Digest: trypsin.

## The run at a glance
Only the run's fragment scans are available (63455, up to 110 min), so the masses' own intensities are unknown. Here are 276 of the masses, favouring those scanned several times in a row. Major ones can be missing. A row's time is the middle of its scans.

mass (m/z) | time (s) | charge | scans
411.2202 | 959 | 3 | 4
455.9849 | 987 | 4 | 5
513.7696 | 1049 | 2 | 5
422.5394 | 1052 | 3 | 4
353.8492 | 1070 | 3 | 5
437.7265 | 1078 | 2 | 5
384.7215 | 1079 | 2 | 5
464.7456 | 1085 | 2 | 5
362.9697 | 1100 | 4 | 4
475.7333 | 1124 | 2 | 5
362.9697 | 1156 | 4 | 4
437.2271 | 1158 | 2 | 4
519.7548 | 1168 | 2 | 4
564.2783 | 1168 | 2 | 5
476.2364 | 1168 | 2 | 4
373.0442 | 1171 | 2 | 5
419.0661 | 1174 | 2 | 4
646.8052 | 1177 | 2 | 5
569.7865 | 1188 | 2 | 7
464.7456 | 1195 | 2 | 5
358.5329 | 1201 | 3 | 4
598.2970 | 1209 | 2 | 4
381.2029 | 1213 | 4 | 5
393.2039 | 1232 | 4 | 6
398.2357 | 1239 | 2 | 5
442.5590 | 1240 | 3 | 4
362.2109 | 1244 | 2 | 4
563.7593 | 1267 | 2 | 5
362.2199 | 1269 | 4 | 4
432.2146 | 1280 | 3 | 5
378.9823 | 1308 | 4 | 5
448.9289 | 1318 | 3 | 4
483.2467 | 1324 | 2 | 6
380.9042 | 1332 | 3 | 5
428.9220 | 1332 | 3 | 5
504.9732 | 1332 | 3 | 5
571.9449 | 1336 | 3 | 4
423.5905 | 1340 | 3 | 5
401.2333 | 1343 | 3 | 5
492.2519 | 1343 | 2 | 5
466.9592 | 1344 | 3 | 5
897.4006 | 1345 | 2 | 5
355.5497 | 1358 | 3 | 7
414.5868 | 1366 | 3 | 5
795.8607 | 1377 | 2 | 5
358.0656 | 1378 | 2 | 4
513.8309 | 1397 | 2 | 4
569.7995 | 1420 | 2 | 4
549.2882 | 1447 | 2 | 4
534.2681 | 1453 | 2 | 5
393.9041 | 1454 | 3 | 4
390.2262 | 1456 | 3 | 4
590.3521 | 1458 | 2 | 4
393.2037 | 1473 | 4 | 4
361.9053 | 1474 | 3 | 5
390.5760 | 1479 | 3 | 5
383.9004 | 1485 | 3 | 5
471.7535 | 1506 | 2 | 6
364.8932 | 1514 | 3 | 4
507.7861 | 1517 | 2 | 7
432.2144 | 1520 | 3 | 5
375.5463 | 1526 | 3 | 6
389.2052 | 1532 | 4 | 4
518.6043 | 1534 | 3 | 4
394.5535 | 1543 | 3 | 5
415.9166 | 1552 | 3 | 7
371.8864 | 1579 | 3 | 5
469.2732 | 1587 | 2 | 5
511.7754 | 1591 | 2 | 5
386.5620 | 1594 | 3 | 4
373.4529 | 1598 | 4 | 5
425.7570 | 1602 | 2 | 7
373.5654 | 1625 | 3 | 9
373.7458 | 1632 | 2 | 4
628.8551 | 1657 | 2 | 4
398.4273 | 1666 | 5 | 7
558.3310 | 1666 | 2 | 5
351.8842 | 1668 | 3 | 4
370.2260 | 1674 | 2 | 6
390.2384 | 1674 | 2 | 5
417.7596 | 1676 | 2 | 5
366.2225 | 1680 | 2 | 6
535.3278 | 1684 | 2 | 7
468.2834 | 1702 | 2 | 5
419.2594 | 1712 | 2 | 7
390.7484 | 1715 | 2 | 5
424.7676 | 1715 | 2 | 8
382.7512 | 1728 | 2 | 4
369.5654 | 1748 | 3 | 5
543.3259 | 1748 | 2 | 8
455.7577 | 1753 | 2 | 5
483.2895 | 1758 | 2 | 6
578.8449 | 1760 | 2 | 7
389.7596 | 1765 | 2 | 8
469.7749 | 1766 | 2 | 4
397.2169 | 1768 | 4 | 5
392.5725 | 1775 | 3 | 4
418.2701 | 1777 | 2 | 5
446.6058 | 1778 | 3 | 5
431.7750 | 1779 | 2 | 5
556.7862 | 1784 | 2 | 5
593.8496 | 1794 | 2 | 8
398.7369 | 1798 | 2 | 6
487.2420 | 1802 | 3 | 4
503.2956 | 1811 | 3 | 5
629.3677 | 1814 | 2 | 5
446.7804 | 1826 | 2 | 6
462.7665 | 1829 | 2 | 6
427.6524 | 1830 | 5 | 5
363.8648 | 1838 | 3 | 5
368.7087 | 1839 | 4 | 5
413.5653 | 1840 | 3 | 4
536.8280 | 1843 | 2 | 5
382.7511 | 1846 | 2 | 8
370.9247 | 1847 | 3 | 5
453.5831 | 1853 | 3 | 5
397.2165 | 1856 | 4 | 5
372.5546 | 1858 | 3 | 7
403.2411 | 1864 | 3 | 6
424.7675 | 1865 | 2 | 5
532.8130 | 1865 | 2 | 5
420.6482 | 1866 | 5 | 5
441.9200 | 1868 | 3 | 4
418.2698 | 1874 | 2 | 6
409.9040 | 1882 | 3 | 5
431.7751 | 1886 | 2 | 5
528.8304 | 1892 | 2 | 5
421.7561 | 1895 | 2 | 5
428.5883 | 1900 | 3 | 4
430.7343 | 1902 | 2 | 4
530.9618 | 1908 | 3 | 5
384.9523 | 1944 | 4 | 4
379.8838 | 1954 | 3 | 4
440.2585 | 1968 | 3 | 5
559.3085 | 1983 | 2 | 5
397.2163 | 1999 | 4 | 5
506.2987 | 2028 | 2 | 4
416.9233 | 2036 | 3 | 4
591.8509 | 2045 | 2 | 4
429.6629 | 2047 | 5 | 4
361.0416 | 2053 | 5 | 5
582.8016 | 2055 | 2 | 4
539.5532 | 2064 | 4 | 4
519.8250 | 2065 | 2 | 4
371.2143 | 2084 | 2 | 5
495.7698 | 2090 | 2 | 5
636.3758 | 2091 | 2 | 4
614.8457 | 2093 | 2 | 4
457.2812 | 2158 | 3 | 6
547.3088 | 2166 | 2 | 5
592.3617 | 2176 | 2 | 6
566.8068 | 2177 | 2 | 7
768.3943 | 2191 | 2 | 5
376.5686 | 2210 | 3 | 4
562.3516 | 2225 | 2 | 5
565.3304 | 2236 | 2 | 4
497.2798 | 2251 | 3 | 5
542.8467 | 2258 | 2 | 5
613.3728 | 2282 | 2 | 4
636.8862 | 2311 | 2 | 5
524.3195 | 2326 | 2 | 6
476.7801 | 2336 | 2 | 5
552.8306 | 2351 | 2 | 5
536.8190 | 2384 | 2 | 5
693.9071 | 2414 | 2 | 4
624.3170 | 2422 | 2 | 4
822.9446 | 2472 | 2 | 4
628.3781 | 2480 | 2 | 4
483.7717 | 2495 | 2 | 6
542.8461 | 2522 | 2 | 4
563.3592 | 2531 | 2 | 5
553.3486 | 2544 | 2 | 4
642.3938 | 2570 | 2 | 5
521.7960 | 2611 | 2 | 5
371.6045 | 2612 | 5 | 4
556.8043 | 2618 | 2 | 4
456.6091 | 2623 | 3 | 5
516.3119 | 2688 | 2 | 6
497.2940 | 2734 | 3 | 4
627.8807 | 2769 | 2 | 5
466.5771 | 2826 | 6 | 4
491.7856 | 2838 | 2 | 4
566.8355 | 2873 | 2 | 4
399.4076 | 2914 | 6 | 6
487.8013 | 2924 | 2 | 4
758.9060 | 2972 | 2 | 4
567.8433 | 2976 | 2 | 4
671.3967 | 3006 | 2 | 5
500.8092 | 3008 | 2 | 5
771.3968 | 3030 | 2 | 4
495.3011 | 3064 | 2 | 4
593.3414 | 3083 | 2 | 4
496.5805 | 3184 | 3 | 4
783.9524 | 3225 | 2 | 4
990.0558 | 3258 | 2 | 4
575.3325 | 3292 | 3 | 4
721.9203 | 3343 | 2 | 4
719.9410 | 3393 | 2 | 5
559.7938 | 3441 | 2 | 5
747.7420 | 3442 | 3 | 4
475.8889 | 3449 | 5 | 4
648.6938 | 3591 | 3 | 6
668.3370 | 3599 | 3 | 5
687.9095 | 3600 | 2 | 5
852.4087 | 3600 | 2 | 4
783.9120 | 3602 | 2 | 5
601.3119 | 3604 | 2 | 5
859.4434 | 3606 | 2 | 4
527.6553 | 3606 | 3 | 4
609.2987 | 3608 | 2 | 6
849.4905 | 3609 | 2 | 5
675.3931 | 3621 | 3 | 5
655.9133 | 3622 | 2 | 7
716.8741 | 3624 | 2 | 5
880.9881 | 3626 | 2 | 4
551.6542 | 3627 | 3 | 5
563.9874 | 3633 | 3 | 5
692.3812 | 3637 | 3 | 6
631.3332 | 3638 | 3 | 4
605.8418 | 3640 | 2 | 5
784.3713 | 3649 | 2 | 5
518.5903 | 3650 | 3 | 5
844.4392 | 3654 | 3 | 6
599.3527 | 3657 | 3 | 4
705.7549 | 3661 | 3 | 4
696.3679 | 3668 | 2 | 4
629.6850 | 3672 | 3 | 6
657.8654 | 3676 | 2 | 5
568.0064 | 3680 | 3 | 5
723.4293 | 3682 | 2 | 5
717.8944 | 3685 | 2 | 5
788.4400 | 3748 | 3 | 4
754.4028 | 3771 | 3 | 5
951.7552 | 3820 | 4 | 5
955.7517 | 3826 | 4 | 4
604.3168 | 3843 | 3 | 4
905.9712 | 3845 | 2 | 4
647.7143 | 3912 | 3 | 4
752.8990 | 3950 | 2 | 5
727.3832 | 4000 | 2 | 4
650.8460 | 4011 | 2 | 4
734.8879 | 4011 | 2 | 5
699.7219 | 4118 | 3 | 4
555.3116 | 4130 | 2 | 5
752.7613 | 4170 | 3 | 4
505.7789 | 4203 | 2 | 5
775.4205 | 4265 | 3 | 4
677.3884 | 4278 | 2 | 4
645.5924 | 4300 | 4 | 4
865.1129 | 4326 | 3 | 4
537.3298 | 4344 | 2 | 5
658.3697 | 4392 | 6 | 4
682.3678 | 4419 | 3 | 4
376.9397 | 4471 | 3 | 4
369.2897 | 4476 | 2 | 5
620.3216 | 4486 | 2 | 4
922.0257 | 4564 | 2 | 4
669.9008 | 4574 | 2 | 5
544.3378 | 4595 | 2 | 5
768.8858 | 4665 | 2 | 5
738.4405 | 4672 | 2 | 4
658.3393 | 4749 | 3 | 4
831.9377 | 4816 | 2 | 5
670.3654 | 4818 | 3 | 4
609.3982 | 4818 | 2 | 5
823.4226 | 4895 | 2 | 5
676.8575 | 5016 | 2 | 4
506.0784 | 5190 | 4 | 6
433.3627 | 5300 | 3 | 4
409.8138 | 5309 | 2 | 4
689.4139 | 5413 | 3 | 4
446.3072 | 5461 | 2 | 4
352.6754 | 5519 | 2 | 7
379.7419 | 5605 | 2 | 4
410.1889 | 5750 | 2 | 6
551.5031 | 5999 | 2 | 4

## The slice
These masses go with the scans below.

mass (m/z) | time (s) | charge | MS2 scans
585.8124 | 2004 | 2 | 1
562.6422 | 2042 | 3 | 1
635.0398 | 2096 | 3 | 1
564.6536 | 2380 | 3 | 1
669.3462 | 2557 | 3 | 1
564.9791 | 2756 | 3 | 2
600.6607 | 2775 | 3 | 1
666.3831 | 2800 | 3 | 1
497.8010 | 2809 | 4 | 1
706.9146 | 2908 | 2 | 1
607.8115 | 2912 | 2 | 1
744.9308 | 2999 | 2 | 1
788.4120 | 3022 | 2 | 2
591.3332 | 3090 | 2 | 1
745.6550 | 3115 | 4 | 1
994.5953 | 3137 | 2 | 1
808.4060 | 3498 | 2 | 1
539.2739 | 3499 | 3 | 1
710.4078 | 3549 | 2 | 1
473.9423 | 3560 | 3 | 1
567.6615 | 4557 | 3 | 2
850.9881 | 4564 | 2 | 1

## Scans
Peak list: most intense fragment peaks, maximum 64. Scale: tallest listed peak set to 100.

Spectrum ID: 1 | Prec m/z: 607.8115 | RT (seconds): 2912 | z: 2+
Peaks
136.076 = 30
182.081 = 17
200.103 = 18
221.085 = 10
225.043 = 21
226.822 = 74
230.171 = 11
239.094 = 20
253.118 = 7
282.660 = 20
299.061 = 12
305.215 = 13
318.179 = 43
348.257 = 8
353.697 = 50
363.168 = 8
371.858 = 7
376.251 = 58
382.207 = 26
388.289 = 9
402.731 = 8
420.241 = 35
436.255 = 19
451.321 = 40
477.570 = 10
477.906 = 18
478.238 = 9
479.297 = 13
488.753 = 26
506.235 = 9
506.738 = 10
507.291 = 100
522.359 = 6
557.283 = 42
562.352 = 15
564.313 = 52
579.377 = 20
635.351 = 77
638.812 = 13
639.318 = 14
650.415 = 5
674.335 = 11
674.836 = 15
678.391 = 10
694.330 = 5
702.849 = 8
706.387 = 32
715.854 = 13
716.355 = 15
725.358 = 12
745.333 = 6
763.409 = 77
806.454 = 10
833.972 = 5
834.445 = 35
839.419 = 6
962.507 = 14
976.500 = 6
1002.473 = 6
First choice: [+304.2071]-MQAAGAQAY (confidence 99%)
Fragment assignments:
imm. Y: 136.076
y1: 182.081
internal AAG: 200.103
y2: 253.118
tag ion: 305.215
y3-18: 363.168
b1: 436.255
b2: 564.313
b3: 635.351
a4: 678.391
b4: 706.387
b5: 763.409
a6: 806.454
b6: 834.445
b7: 962.507

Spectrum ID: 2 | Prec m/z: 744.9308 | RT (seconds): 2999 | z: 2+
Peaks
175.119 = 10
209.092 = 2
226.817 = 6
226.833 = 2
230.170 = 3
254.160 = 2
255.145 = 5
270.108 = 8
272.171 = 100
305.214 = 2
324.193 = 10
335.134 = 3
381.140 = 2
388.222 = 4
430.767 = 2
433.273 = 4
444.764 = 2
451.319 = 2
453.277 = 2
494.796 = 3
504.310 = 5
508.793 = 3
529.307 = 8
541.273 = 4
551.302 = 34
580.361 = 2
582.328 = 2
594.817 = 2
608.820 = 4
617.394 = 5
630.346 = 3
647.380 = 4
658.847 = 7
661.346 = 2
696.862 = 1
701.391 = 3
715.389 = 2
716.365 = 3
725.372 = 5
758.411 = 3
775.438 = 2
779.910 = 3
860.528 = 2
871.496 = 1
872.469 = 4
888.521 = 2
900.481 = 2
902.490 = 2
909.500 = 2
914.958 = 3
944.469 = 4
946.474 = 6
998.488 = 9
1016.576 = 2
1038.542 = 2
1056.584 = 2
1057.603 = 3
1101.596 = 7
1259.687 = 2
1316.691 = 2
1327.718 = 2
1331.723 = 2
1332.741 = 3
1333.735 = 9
First choice: [+304.2071]-QAIYEEK[+304.2071] (confidence 90%)
Fragment assignments:
tag ion: 305.214
b1: 433.273
y1: 451.319
b2: 504.310
y2: 580.361
b3: 617.394
y4: 872.469
b5: 909.500
b6: 1038.542
y6: 1056.584

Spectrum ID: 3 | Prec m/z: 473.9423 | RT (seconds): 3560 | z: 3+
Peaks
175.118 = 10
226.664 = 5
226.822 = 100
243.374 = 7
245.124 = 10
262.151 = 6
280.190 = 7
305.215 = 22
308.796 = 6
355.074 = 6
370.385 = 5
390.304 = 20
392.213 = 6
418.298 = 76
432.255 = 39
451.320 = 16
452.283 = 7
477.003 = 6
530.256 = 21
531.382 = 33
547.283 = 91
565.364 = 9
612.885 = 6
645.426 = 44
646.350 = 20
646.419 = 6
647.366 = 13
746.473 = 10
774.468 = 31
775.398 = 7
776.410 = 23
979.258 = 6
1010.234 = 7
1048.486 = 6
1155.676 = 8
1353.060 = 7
First choice: [+304.2071]-IINEVN[+0.9840]GISR (confidence 99%)
Fragment assignments:
y1: 175.118
y2-17: 245.124
y2: 262.151
tag ion: 305.215
a1: 390.304
b1: 418.298
y4: 432.255
y5-17: 530.256
b2: 531.382
y5: 547.283
b3: 645.426
y6: 646.350
a4: 746.473
b4: 774.468
y7: 775.398

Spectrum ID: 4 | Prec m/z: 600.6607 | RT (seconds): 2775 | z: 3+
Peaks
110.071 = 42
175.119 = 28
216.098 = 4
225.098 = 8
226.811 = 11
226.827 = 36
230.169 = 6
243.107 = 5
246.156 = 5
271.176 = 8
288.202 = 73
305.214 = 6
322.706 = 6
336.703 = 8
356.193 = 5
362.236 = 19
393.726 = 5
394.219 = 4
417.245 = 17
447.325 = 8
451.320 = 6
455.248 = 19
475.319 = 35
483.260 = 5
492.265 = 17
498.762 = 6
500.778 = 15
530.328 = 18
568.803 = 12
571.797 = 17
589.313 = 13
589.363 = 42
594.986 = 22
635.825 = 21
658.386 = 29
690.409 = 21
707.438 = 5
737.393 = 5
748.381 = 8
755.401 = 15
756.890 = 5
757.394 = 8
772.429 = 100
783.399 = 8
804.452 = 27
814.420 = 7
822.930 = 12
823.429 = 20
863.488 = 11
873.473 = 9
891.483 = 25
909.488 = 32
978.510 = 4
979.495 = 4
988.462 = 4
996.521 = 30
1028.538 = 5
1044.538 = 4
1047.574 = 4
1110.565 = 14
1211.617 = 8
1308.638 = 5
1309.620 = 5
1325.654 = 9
First choice: [+304.2071]-GLNTNSHNQLEIR (confidence 99%)
Fragment assignments:
imm. H: 110.071
y1: 175.119
internal NT: 216.098
internal SH: 225.098
internal NQ: 243.107
y2-17: 271.176
y2: 288.202
tag ion: 305.214
internal NQL: 356.193
b1: 362.236
y3: 417.245
a2: 447.325
y7^2: 455.248
b2: 475.319
y8^2: 498.762
y4: 530.328
b8^2: 571.797
b3: 589.363
precursor-17^3: 594.986
b9^2: 635.825
y5: 658.386
b4: 690.409
b11-17^2: 748.381
y6-17: 755.401
b11^2: 756.890
b11^2 isotope: 757.394
y6: 772.429
b5: 804.452
a6: 863.488
b6-18: 873.473
b6: 891.483
y7: 909.488
y8-18: 978.510
y8-17: 979.495
y8: 996.521
b7: 1028.538
y9: 1110.565
y10: 1211.617
y11-17: 1308.638
y11: 1325.654

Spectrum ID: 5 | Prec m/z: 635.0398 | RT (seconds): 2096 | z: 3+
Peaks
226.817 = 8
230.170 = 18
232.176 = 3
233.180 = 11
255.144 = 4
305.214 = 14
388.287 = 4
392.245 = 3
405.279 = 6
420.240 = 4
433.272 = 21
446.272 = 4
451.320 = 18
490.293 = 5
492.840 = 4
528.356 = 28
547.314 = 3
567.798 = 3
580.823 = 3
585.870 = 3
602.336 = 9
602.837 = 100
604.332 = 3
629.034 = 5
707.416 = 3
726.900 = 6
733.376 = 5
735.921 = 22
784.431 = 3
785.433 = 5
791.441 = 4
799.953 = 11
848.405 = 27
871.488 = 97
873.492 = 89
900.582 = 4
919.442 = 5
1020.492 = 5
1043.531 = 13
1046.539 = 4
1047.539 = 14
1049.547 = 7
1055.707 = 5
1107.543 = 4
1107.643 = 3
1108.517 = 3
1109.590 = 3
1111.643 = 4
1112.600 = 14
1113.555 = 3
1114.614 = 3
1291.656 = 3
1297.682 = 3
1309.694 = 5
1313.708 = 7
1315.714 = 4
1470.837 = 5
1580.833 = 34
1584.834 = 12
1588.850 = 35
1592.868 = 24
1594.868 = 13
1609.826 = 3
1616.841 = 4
First choice: [+304.2071]-QGGGEDATK[+304.2071]K[+304.2071] (confidence 99%)
Fragment assignments:
tag ion: 305.214
a1: 405.279
b1: 433.272
y1: 451.320
b2: 490.293
y3^2: 492.840
y4^2: 528.356
b3: 547.314
y5^2: 585.870
b4: 604.332
precursor-18^3: 629.034
y8^2: 707.416
b9^2: 726.900
b5: 733.376
y9^2: 735.921
b6: 848.405
b7: 919.442
b8: 1020.492
y4: 1055.707
y9: 1470.837

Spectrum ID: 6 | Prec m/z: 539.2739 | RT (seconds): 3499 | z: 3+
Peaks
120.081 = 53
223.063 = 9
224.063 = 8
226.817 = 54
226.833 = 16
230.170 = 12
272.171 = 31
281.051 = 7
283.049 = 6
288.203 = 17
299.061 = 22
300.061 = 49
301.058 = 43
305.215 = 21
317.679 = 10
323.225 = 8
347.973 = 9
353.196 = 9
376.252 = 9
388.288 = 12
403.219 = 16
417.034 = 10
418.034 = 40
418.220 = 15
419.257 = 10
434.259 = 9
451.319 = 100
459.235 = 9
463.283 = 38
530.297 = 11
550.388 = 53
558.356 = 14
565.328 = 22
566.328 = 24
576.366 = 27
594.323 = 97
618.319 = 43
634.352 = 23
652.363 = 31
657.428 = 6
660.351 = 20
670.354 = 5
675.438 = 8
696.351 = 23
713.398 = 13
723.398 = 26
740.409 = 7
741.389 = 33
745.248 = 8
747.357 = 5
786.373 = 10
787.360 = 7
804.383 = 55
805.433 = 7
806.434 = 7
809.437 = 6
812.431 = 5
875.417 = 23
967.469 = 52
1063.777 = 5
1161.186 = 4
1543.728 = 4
First choice: [+304.2071]-TGMFAGESNELR (confidence 99%)
Fragment assignments:
imm. F: 120.081
y2: 288.203
tag ion: 305.215
b2: 463.283
a3: 566.328
b3: 594.323
y5: 618.319
a4: 713.398
b4: 741.389
y6: 747.357
y7-18: 786.373
y7-17: 787.360
y7: 804.383
b5: 812.431
y8: 875.417

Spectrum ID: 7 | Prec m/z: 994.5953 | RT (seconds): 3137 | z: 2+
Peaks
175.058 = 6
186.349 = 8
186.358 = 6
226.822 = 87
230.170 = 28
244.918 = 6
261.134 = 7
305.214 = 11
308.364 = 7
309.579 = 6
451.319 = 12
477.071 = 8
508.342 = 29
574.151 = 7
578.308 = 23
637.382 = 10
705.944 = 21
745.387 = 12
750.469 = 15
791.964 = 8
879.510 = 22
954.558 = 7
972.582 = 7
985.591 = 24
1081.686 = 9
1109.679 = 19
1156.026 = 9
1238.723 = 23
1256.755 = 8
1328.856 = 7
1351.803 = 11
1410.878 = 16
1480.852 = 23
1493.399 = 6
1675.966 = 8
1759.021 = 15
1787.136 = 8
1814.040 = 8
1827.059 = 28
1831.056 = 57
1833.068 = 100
First choice: [+304.2071]-TGDK[+304.2071]VELEGK[+304.2071] (confidence 99%)
Fragment assignments:
tag ion: 305.214
y1: 451.319
y2: 508.342
b3: 578.308
y3: 637.382
y7^2: 705.944
y4: 750.469
y9^2: 791.964
y5: 879.510
precursor-18^2: 985.591
a5: 1081.686
b5: 1109.679
b6: 1238.723
b7: 1351.803
y7: 1410.878
b8: 1480.852

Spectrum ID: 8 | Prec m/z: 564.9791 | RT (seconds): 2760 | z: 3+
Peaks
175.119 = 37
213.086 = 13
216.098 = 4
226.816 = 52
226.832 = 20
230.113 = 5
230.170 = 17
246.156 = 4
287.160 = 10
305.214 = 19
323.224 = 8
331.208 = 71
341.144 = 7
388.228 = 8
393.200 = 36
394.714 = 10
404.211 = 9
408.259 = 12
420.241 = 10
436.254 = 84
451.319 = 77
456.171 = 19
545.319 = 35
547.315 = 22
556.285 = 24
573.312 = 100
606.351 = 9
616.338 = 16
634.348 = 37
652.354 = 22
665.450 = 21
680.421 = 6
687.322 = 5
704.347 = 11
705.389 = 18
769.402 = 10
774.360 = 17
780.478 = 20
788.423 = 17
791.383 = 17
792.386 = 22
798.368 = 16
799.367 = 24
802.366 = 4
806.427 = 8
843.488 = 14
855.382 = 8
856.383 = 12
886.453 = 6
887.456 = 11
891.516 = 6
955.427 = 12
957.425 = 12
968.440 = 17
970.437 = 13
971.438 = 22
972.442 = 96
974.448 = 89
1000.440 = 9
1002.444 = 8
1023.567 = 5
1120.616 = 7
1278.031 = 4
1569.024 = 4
First choice: [+304.2071]-MHPDQDTLK[+304.2071] (confidence 99%)
Fragment assignments:
b2^2: 287.160
tag ion: 305.214
internal PDQ: 341.144
b4^2: 393.200
a1: 408.259
b1: 436.254
y1: 451.319
internal PDQD: 456.171
a2: 545.319
b2: 573.312
b3-18: 652.354
y3: 665.450
y4: 780.478
y5-17: 891.516
y6: 1023.567
y7: 1120.616

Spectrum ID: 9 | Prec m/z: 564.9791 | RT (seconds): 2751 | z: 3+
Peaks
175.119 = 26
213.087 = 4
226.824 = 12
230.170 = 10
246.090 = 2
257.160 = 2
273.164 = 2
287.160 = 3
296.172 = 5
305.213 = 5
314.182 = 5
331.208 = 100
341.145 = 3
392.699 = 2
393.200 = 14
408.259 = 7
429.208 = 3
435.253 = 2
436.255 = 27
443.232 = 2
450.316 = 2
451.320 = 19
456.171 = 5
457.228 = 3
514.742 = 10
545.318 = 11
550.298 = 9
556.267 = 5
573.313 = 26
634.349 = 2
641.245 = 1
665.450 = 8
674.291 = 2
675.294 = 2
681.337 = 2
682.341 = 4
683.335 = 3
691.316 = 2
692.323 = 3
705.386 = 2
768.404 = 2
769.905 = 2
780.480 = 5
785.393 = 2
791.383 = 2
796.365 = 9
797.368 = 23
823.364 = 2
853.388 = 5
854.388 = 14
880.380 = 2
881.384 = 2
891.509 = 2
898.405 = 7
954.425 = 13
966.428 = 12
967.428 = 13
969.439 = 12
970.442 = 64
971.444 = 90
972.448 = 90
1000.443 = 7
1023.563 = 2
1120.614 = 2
The same precursor as scan 8 and at about the same time. Shared peaks include scan 8's b2, b2^2, b4^2, y1, y3, y4, y6 and y7.
First choice: [+304.2071]-MHPDQDTLK[+304.2071] (confidence 99%)
Fragment assignments:
b2^2: 287.160
tag ion: 305.213
b4^2: 393.200
a1: 408.259
b1: 436.255
y1: 451.320
b5^2: 457.228
b6^2: 514.742
a2: 545.318
b7-18^2: 556.267
b2: 573.313
y3: 665.450
y4: 780.480
b4: 785.393
y5-17: 891.509
y6: 1023.563
y7: 1120.614
Another precursor seems to contribute: [+304.2071]-MNMDGVR (2+), giving y1 175.119, y3 331.208, b2 550.298, b3 681.337, y6 691.316, b4 796.365, b5 853.388

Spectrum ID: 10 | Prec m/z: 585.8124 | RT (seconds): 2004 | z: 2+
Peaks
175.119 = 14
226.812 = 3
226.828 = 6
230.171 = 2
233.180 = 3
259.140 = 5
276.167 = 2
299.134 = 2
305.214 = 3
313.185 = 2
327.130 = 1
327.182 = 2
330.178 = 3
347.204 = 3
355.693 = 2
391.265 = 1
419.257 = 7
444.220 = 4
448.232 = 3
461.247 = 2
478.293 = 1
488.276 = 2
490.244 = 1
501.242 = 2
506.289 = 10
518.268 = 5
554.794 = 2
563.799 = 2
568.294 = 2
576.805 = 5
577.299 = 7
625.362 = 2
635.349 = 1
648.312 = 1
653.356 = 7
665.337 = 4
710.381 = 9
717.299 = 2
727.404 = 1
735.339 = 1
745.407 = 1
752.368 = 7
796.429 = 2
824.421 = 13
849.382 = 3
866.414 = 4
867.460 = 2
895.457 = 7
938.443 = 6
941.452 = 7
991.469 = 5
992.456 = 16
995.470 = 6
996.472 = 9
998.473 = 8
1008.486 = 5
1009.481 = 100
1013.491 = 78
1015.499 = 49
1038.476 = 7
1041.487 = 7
First choice: [+304.2071]-NSFGNATR (confidence 99%)
Fragment assignments:
y1: 175.119
y2-17: 259.140
y2: 276.167
tag ion: 305.214
y3-17: 330.178
y3: 347.204
a1: 391.265
b1: 419.257
y4-17: 444.220
y4: 461.247
a2: 478.293
b2-18: 488.276
y5-17: 501.242
b2: 506.289
y5: 518.268
precursor-18^2: 576.805
precursor-17^2: 577.299
a3: 625.362
b3-18: 635.349
y6-17: 648.312
b3: 653.356
y6: 665.337
b4: 710.381
y7-17: 735.339
y7: 752.368
a5: 796.429
b5: 824.421
a6: 867.460
b6: 895.457

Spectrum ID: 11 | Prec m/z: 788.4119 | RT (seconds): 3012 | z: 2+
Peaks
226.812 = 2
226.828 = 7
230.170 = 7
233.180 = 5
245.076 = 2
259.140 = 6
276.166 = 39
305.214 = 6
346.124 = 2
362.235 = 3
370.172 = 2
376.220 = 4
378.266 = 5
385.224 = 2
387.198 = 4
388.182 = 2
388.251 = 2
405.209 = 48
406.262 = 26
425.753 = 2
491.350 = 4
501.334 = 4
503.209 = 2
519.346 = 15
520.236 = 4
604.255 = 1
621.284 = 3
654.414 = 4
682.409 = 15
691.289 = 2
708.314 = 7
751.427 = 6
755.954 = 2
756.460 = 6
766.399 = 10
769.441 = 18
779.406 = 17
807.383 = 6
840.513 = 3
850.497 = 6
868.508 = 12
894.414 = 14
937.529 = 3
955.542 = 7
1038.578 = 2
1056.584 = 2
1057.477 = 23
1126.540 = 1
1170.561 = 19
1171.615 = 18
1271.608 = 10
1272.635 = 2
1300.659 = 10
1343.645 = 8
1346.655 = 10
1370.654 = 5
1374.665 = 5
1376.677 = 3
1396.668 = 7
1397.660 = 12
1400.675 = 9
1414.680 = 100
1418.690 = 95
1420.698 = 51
First choice: [+304.2071]-TIYSVSTDETR (confidence 99%)
Fragment assignments:
internal DE: 245.076
y2-17: 259.140
y2: 276.166
tag ion: 305.214
internal TDE: 346.124
a1: 378.266
y3-18: 387.198
y3-17: 388.182
y3: 405.209
b1: 406.262
a2: 491.350
b2-18: 501.334
y4-17: 503.209
b2: 519.346
y4: 520.236
y5-17: 604.255
y5: 621.284
a3: 654.414
b3: 682.409
y6-17: 691.289
y6: 708.314
b4-18: 751.427
b4: 769.441
precursor-18^2: 779.406
y7: 807.383
a5: 840.513
b5-18: 850.497
b5: 868.508
y8: 894.414
b6-18: 937.529
b6: 955.542
b7-18: 1038.578
b7: 1056.584
y9: 1057.477
y10: 1170.561
b8: 1171.615
b9: 1300.659

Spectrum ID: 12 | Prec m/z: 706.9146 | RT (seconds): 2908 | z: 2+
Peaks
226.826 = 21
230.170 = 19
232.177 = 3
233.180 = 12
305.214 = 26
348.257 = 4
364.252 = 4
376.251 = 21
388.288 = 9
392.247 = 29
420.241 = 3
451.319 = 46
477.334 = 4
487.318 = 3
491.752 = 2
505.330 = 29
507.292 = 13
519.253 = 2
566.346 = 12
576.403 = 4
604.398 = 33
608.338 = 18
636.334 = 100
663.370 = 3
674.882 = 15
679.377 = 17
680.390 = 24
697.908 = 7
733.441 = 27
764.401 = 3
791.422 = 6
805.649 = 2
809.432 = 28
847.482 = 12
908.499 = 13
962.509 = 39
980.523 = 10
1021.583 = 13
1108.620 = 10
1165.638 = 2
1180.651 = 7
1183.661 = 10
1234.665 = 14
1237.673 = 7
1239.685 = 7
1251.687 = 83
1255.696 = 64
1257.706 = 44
First choice: [+304.2071]-SLVENDK[+304.2071] (confidence 99%)
Fragment assignments:
tag ion: 305.214
a1: 364.252
b1: 392.247
y1: 451.319
a2: 477.334
b2-18: 487.318
b2: 505.330
y2: 566.346
a3: 576.403
b3: 604.398
y3: 680.390
precursor-18^2: 697.908
b4: 733.441
y4-18: 791.422
y4: 809.432
b5: 847.482
y5: 908.499
b6: 962.509
y6: 1021.583

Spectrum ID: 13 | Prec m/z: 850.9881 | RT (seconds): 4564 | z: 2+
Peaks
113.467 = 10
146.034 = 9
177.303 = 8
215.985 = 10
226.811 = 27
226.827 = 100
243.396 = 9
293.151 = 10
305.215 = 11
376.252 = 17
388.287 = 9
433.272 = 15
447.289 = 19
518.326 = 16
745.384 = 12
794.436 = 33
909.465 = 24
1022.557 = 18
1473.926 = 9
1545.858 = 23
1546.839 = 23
First choice: [+304.2071]-QFVDDLVEK[+304.2071] (confidence 95%)
Fragment assignments:
tag ion: 305.215
b1: 433.272
b4: 794.436
b5: 909.465
b6: 1022.557

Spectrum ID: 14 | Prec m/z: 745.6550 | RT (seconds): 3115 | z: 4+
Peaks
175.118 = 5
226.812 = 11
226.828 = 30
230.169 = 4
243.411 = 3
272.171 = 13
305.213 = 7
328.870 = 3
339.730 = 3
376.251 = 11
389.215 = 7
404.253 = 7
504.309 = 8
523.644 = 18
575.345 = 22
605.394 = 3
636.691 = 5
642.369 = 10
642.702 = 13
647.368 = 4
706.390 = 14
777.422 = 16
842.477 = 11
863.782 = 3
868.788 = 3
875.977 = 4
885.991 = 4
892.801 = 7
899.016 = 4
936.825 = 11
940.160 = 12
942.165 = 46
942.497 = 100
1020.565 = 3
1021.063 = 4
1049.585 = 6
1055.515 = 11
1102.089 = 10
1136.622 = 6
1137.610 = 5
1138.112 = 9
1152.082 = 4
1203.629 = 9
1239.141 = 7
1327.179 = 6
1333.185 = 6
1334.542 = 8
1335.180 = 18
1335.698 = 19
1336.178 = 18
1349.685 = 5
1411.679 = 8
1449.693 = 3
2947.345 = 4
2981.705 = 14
First choice: [+304.2071]-AQAMAYDQIDK[+304.2071]SP[+15.9949]EEK[+304.2071]AR (confidence 75%)
Fragment assignments:
y1: 175.118
tag ion: 305.213
y3^2: 339.730
b1: 376.251
y4^2: 404.253
b2: 504.309
y8^3: 523.644
b3: 575.345
y11^3: 642.369
y11^3 isotope: 642.702
b4: 706.390
b5: 777.422
y9^2: 842.477
y17^3: 868.788
y10^2: 899.016
y12^2: 1020.565
y12^2 isotope: 1021.063
y6: 1049.585
b7: 1055.515
y13^2: 1102.089
y7: 1136.622
y14^2: 1137.610
y14^2 isotope: 1138.112
b10: 1411.679

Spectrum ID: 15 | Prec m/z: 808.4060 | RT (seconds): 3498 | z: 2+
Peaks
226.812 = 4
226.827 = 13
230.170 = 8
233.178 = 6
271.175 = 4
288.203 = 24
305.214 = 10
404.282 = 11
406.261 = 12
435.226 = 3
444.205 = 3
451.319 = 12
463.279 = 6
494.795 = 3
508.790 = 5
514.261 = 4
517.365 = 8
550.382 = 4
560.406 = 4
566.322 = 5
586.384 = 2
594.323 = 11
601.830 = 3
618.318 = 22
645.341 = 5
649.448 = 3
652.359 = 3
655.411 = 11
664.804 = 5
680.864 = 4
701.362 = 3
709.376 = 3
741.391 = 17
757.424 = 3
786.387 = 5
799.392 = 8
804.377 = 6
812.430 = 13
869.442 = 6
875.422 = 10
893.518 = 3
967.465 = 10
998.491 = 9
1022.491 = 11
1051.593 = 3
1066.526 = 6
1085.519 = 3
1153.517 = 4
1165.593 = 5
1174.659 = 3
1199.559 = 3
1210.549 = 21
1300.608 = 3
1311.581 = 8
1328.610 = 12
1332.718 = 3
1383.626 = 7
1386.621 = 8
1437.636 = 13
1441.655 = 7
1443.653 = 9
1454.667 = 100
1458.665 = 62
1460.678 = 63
Same neutral mass as scan 6, in a different charge state and at about the same time. Recurring here: scan 6's b2, b3, b4, b5, y2, y5, y7 and y8.
First choice: [+304.2071]-TGMFAGESNELR (confidence 99%)
Fragment assignments:
y2-17: 271.175
y2: 288.203
tag ion: 305.214
b1: 406.261
internal SNEL: 444.205
b2: 463.279
y4-17: 514.261
a3: 566.322
b3: 594.323
y5: 618.318
b4: 741.391
precursor-18^2: 799.392
y7: 804.377
b5: 812.430
b6: 869.442
y8: 875.422
b7: 998.491
y9: 1022.491
b8: 1085.519
y10: 1153.517
b9: 1199.559
y11: 1210.549
a10: 1300.608
b10-17: 1311.581
b10: 1328.610

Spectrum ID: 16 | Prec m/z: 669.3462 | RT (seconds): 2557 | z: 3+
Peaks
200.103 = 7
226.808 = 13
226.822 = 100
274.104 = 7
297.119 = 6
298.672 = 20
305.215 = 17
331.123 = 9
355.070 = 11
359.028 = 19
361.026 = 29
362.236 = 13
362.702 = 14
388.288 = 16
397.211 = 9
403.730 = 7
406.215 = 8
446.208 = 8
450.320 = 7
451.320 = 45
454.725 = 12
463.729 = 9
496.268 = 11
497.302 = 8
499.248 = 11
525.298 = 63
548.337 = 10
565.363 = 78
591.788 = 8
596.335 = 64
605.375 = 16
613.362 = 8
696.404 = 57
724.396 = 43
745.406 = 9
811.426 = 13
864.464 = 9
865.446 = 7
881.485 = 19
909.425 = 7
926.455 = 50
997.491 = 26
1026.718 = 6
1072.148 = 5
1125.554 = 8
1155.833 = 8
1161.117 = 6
First choice: [+304.2071]-GYAQSDAQGQMNK[+304.2071] (confidence 99%)
Fragment assignments:
internal AQ: 200.103
internal SDA: 274.104
tag ion: 305.215
internal QSD: 331.123
b1: 362.236
y1: 451.320
a2: 497.302
b2: 525.298
y2-17: 548.337
y2: 565.363
b3: 596.335
y3: 696.404
b4: 724.396
b5: 811.426
y5-17: 864.464
y5: 881.485
b6-17: 909.425
b6: 926.455
b7: 997.491
b8: 1125.554

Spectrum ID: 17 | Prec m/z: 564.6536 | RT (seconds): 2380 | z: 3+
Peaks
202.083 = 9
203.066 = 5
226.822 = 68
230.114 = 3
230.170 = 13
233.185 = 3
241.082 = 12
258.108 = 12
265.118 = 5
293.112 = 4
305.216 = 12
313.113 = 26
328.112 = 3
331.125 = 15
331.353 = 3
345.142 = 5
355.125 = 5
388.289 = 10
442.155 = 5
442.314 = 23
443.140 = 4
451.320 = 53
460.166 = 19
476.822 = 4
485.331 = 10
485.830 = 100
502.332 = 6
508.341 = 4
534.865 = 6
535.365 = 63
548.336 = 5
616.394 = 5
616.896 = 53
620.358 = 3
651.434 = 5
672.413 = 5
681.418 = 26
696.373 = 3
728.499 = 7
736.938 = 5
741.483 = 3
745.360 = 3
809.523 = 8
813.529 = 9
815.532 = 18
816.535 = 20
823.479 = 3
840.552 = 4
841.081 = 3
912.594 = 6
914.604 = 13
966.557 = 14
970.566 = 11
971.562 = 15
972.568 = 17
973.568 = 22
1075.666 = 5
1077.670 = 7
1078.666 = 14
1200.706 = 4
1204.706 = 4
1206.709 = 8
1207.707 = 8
First choice: DSQEYVSK[+304.2071]K[+304.2071] (confidence 99%)
Fragment assignments:
b2: 203.066
internal QE-28: 230.114
internal QE: 258.108
internal EY-28: 265.118
internal EY: 293.112
tag ion: 305.216
b3-18: 313.113
b3: 331.125
internal SQE: 345.142
b4-18: 442.155
y2^2: 442.314
b4-17: 443.140
y1: 451.320
b4: 460.166
y3-18^2: 476.822
y3^2: 485.830
y4^2: 535.365
y5^2: 616.896
y6-18^2: 672.413
y6^2: 681.418
y7-17^2: 736.938

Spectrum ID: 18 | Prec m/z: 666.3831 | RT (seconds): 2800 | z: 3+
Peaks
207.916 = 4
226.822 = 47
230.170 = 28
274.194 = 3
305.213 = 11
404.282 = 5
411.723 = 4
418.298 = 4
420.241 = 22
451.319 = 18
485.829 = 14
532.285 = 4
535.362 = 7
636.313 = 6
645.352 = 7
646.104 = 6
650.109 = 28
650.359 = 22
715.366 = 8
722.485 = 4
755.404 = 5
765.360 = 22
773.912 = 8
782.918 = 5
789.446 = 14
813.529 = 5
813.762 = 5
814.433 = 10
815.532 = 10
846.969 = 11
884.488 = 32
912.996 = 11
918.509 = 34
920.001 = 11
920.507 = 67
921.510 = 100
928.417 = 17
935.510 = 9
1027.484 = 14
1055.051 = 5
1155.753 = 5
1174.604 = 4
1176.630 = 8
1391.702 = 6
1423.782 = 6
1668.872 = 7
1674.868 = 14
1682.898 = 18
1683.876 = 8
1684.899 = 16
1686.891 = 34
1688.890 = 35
Relative to scan 17, the neutral mass is about 305.19 Da heavier. The peaks in common include that scan's y1, y3^2 and y4^2. Shifted by that mass: scan 17's b3 to 636.313, b4 to 765.360.
First choice: [+304.2071]-DSQ[+0.9840]EYVSK[+304.2071]K[+304.2071] (confidence 98%)
Fragment assignments:
tag ion: 305.213
b1: 420.241
y1: 451.319
y3^2: 485.829
y4^2: 535.362
b3: 636.313
b4: 765.360
b8^2: 773.912
y8^2: 789.446
b5: 928.417
b6: 1027.484

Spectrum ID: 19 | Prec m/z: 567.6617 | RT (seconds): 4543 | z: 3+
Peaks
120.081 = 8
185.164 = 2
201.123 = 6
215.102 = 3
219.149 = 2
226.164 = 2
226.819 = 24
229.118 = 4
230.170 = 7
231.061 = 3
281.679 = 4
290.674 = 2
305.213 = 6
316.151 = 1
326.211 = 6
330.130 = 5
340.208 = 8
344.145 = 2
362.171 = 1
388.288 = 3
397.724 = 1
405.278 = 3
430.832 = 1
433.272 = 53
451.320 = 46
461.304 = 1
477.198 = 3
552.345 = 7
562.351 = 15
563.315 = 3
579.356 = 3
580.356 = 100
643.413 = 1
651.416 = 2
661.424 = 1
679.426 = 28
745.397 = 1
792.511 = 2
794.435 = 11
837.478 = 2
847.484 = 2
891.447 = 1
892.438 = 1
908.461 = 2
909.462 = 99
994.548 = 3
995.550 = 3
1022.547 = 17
The same neutral mass as scan 13, in a different charge state and at about the same time. Recurring here: scan 13's b1, b4, b5 and b6.
First choice: [+304.2071]-QFVDDLVEK[+304.2071] (confidence 99%)
Fragment assignments:
imm. F: 120.081
internal DL-28: 201.123
internal VD: 215.102
y1^2: 226.164
internal DL: 229.118
internal DD: 231.061
y2-18^2: 281.679
tag ion: 305.213
internal VDD: 330.130
internal DDL: 344.145
internal FVD: 362.171
a1: 405.278
b1: 433.272
y1: 451.320
internal FVDD: 477.198
a2: 552.345
y2-18: 562.351
b2-17: 563.315
y2: 580.356
a3: 651.416
y3-18: 661.424
y3: 679.426
y4: 792.511
b4: 794.435
b5-18: 891.447
b5-17: 892.438
b5: 909.462
a6: 994.548
a6 isotope: 995.550
b6: 1022.547

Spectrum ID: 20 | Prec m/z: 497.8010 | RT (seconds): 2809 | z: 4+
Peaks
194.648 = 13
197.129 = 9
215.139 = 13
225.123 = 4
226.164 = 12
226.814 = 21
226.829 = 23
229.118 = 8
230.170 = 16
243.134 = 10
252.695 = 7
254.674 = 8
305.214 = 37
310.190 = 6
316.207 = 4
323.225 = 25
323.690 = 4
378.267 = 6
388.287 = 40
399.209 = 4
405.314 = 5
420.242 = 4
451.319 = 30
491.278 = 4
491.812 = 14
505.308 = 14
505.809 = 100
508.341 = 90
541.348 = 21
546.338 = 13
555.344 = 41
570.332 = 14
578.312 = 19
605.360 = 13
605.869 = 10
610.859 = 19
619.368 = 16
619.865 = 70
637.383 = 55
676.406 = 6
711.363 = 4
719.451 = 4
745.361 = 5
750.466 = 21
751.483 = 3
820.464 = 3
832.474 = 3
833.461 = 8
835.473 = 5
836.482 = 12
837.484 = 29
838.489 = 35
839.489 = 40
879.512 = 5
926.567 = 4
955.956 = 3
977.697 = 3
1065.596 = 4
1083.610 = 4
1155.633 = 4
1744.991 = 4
Same neutral mass as scan 7, in a different charge state, but 5 min earlier. Recurring here: scan 7's b3, y1, y2, y3, y4 and y5.
First choice: [+304.2071]-TGDK[+304.2071]VELEGK[+304.2071] (confidence 99%)
Fragment assignments:
internal EL-28: 215.139
internal EL-18: 225.123
y1^2: 226.164
internal VE: 229.118
internal EL: 243.134
y2^2: 254.674
tag ion: 305.214
y3-18^2: 310.190
a1: 378.267
y1: 451.319
b4^2: 505.809
y2: 508.341
b5-18^2: 546.338
b5^2: 555.344
b3: 578.312
internal GDK[+304.2071]: 605.360
b6-18^2: 610.859
y3-18: 619.368
b6^2: 619.865
y3: 637.383
b7^2: 676.406
y4: 750.466
y5: 879.512

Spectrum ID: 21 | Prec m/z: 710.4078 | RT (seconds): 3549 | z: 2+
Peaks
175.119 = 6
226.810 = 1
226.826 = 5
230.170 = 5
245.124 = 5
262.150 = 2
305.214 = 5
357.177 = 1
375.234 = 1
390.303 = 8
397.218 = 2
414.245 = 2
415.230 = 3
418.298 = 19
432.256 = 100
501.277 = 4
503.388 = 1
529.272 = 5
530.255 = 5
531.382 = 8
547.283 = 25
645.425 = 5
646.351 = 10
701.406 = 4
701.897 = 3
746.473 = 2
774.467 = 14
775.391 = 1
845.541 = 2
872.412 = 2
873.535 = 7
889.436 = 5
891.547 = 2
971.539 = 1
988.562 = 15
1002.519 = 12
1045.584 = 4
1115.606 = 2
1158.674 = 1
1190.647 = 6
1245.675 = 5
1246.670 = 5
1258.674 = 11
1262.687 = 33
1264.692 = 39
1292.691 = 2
Same neutral mass as scan 3, in a different charge state and at about the same time. Shared peaks include scan 3's b3, b4, y1, y2, y4, y5, y6 and y7.
First choice: [+304.2071]-IINEVN[+0.9840]GISR (confidence 99%)
Fragment assignments:
y1: 175.119
y2-17: 245.124
y2: 262.150
tag ion: 305.214
internal INE: 357.177
y3: 375.234
a1: 390.303
y4-18: 414.245
y4-17: 415.230
b1: 418.298
y4: 432.256
a2: 503.388
y5-18: 529.272
y5-17: 530.255
b2: 531.382
y5: 547.283
b3: 645.425
y6: 646.351
precursor-18^2: 701.406
precursor-17^2: 701.897
a4: 746.473
b4: 774.467
y7: 775.391
a5: 845.541
y8-17: 872.412
b5: 873.535
y8: 889.436
b6-17: 971.539
b6: 988.562
y9: 1002.519
b7: 1045.584
b8: 1158.674

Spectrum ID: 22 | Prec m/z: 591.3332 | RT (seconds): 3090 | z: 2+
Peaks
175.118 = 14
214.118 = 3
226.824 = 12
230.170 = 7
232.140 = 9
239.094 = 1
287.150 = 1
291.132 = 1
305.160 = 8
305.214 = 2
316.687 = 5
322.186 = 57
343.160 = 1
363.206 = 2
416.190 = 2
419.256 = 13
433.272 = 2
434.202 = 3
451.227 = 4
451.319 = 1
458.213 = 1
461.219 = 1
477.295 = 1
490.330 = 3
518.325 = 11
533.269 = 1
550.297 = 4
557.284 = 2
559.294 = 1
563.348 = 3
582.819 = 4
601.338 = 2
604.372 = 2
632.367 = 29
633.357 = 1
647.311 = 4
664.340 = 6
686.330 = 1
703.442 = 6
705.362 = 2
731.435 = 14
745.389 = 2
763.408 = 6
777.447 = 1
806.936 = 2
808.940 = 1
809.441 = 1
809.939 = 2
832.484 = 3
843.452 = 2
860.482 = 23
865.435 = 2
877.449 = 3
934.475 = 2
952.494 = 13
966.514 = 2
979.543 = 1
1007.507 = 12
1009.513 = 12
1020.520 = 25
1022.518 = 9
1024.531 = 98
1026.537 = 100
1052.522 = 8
First choice: [+304.2071]-NVNVEFR (confidence 99%)
Fragment assignments:
y1: 175.118
y2-17: 305.160
tag ion: 305.214
y2: 322.186
internal NVE: 343.160
b1: 419.256
y3-17: 434.202
y3: 451.227
a2: 490.330
b2: 518.325
y4-17: 533.269
y4: 550.297
precursor-17^2: 582.819
a3: 604.372
b3: 632.367
y5-17: 647.311
y5: 664.340
a4: 703.442
b4: 731.435
y6: 763.408
a5: 832.484
b5-17: 843.452
b5: 860.482

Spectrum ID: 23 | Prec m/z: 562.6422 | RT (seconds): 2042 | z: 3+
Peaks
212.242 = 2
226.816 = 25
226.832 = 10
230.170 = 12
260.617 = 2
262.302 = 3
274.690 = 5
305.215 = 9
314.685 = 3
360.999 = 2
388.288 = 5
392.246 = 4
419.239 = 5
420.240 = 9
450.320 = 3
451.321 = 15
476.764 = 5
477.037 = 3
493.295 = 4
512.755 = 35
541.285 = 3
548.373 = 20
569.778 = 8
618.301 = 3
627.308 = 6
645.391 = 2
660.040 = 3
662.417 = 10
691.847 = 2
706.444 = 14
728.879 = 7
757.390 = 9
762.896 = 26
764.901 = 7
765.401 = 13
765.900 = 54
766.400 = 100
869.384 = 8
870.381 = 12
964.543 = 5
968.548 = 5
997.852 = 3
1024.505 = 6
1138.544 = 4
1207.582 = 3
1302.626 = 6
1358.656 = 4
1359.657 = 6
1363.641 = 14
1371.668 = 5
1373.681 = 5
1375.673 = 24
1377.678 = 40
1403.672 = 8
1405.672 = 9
First choice: [+304.2071]-STMREDNPK[+304.2071] (confidence 99%)
Fragment assignments:
y2^2: 274.690
tag ion: 305.215
b1: 392.246
y1: 451.321
b2: 493.295
b6^2: 512.755
y2: 548.373
b7^2: 569.778
b8^2: 618.301
y3-17: 645.391
y3: 662.417
b6: 1024.505
b7: 1138.544

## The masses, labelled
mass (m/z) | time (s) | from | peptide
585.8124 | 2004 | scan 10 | [+304.2071]-NSFGNATR
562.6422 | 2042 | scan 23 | [+304.2071]-STMREDNPK[+304.2071]
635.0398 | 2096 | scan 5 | [+304.2071]-QGGGEDATK[+304.2071]K[+304.2071]
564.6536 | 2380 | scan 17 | DSQEYVSK[+304.2071]K[+304.2071]
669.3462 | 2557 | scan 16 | [+304.2071]-GYAQSDAQGQMNK[+304.2071]
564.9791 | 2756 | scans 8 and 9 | [+304.2071]-MHPDQDTLK[+304.2071]
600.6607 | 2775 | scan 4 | [+304.2071]-GLNTNSHNQLEIR
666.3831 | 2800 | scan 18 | [+304.2071]-DSQ[+0.9840]EYVSK[+304.2071]K[+304.2071]
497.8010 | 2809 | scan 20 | [+304.2071]-TGDK[+304.2071]VELEGK[+304.2071]
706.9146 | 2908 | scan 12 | [+304.2071]-SLVENDK[+304.2071]
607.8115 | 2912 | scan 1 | [+304.2071]-MQAAGAQAY
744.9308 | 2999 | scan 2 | [+304.2071]-QAIYEEK[+304.2071]
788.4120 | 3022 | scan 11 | [+304.2071]-TIYSVSTDETR
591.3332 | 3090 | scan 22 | [+304.2071]-NVNVEFR
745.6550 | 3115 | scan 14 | [+304.2071]-AQAMAYDQIDK[+304.2071]SP[+15.9949]EEK[+304.2071]AR (uncertain)
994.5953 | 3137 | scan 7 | [+304.2071]-TGDK[+304.2071]VELEGK[+304.2071]
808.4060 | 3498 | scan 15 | [+304.2071]-TGMFAGESNELR
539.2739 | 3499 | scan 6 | [+304.2071]-TGMFAGESNELR
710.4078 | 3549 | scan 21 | [+304.2071]-IINEVN[+0.9840]GISR
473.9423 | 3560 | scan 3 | [+304.2071]-IINEVN[+0.9840]GISR
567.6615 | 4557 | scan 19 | [+304.2071]-QFVDDLVEK[+304.2071]
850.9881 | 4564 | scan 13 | [+304.2071]-QFVDDLVEK[+304.2071]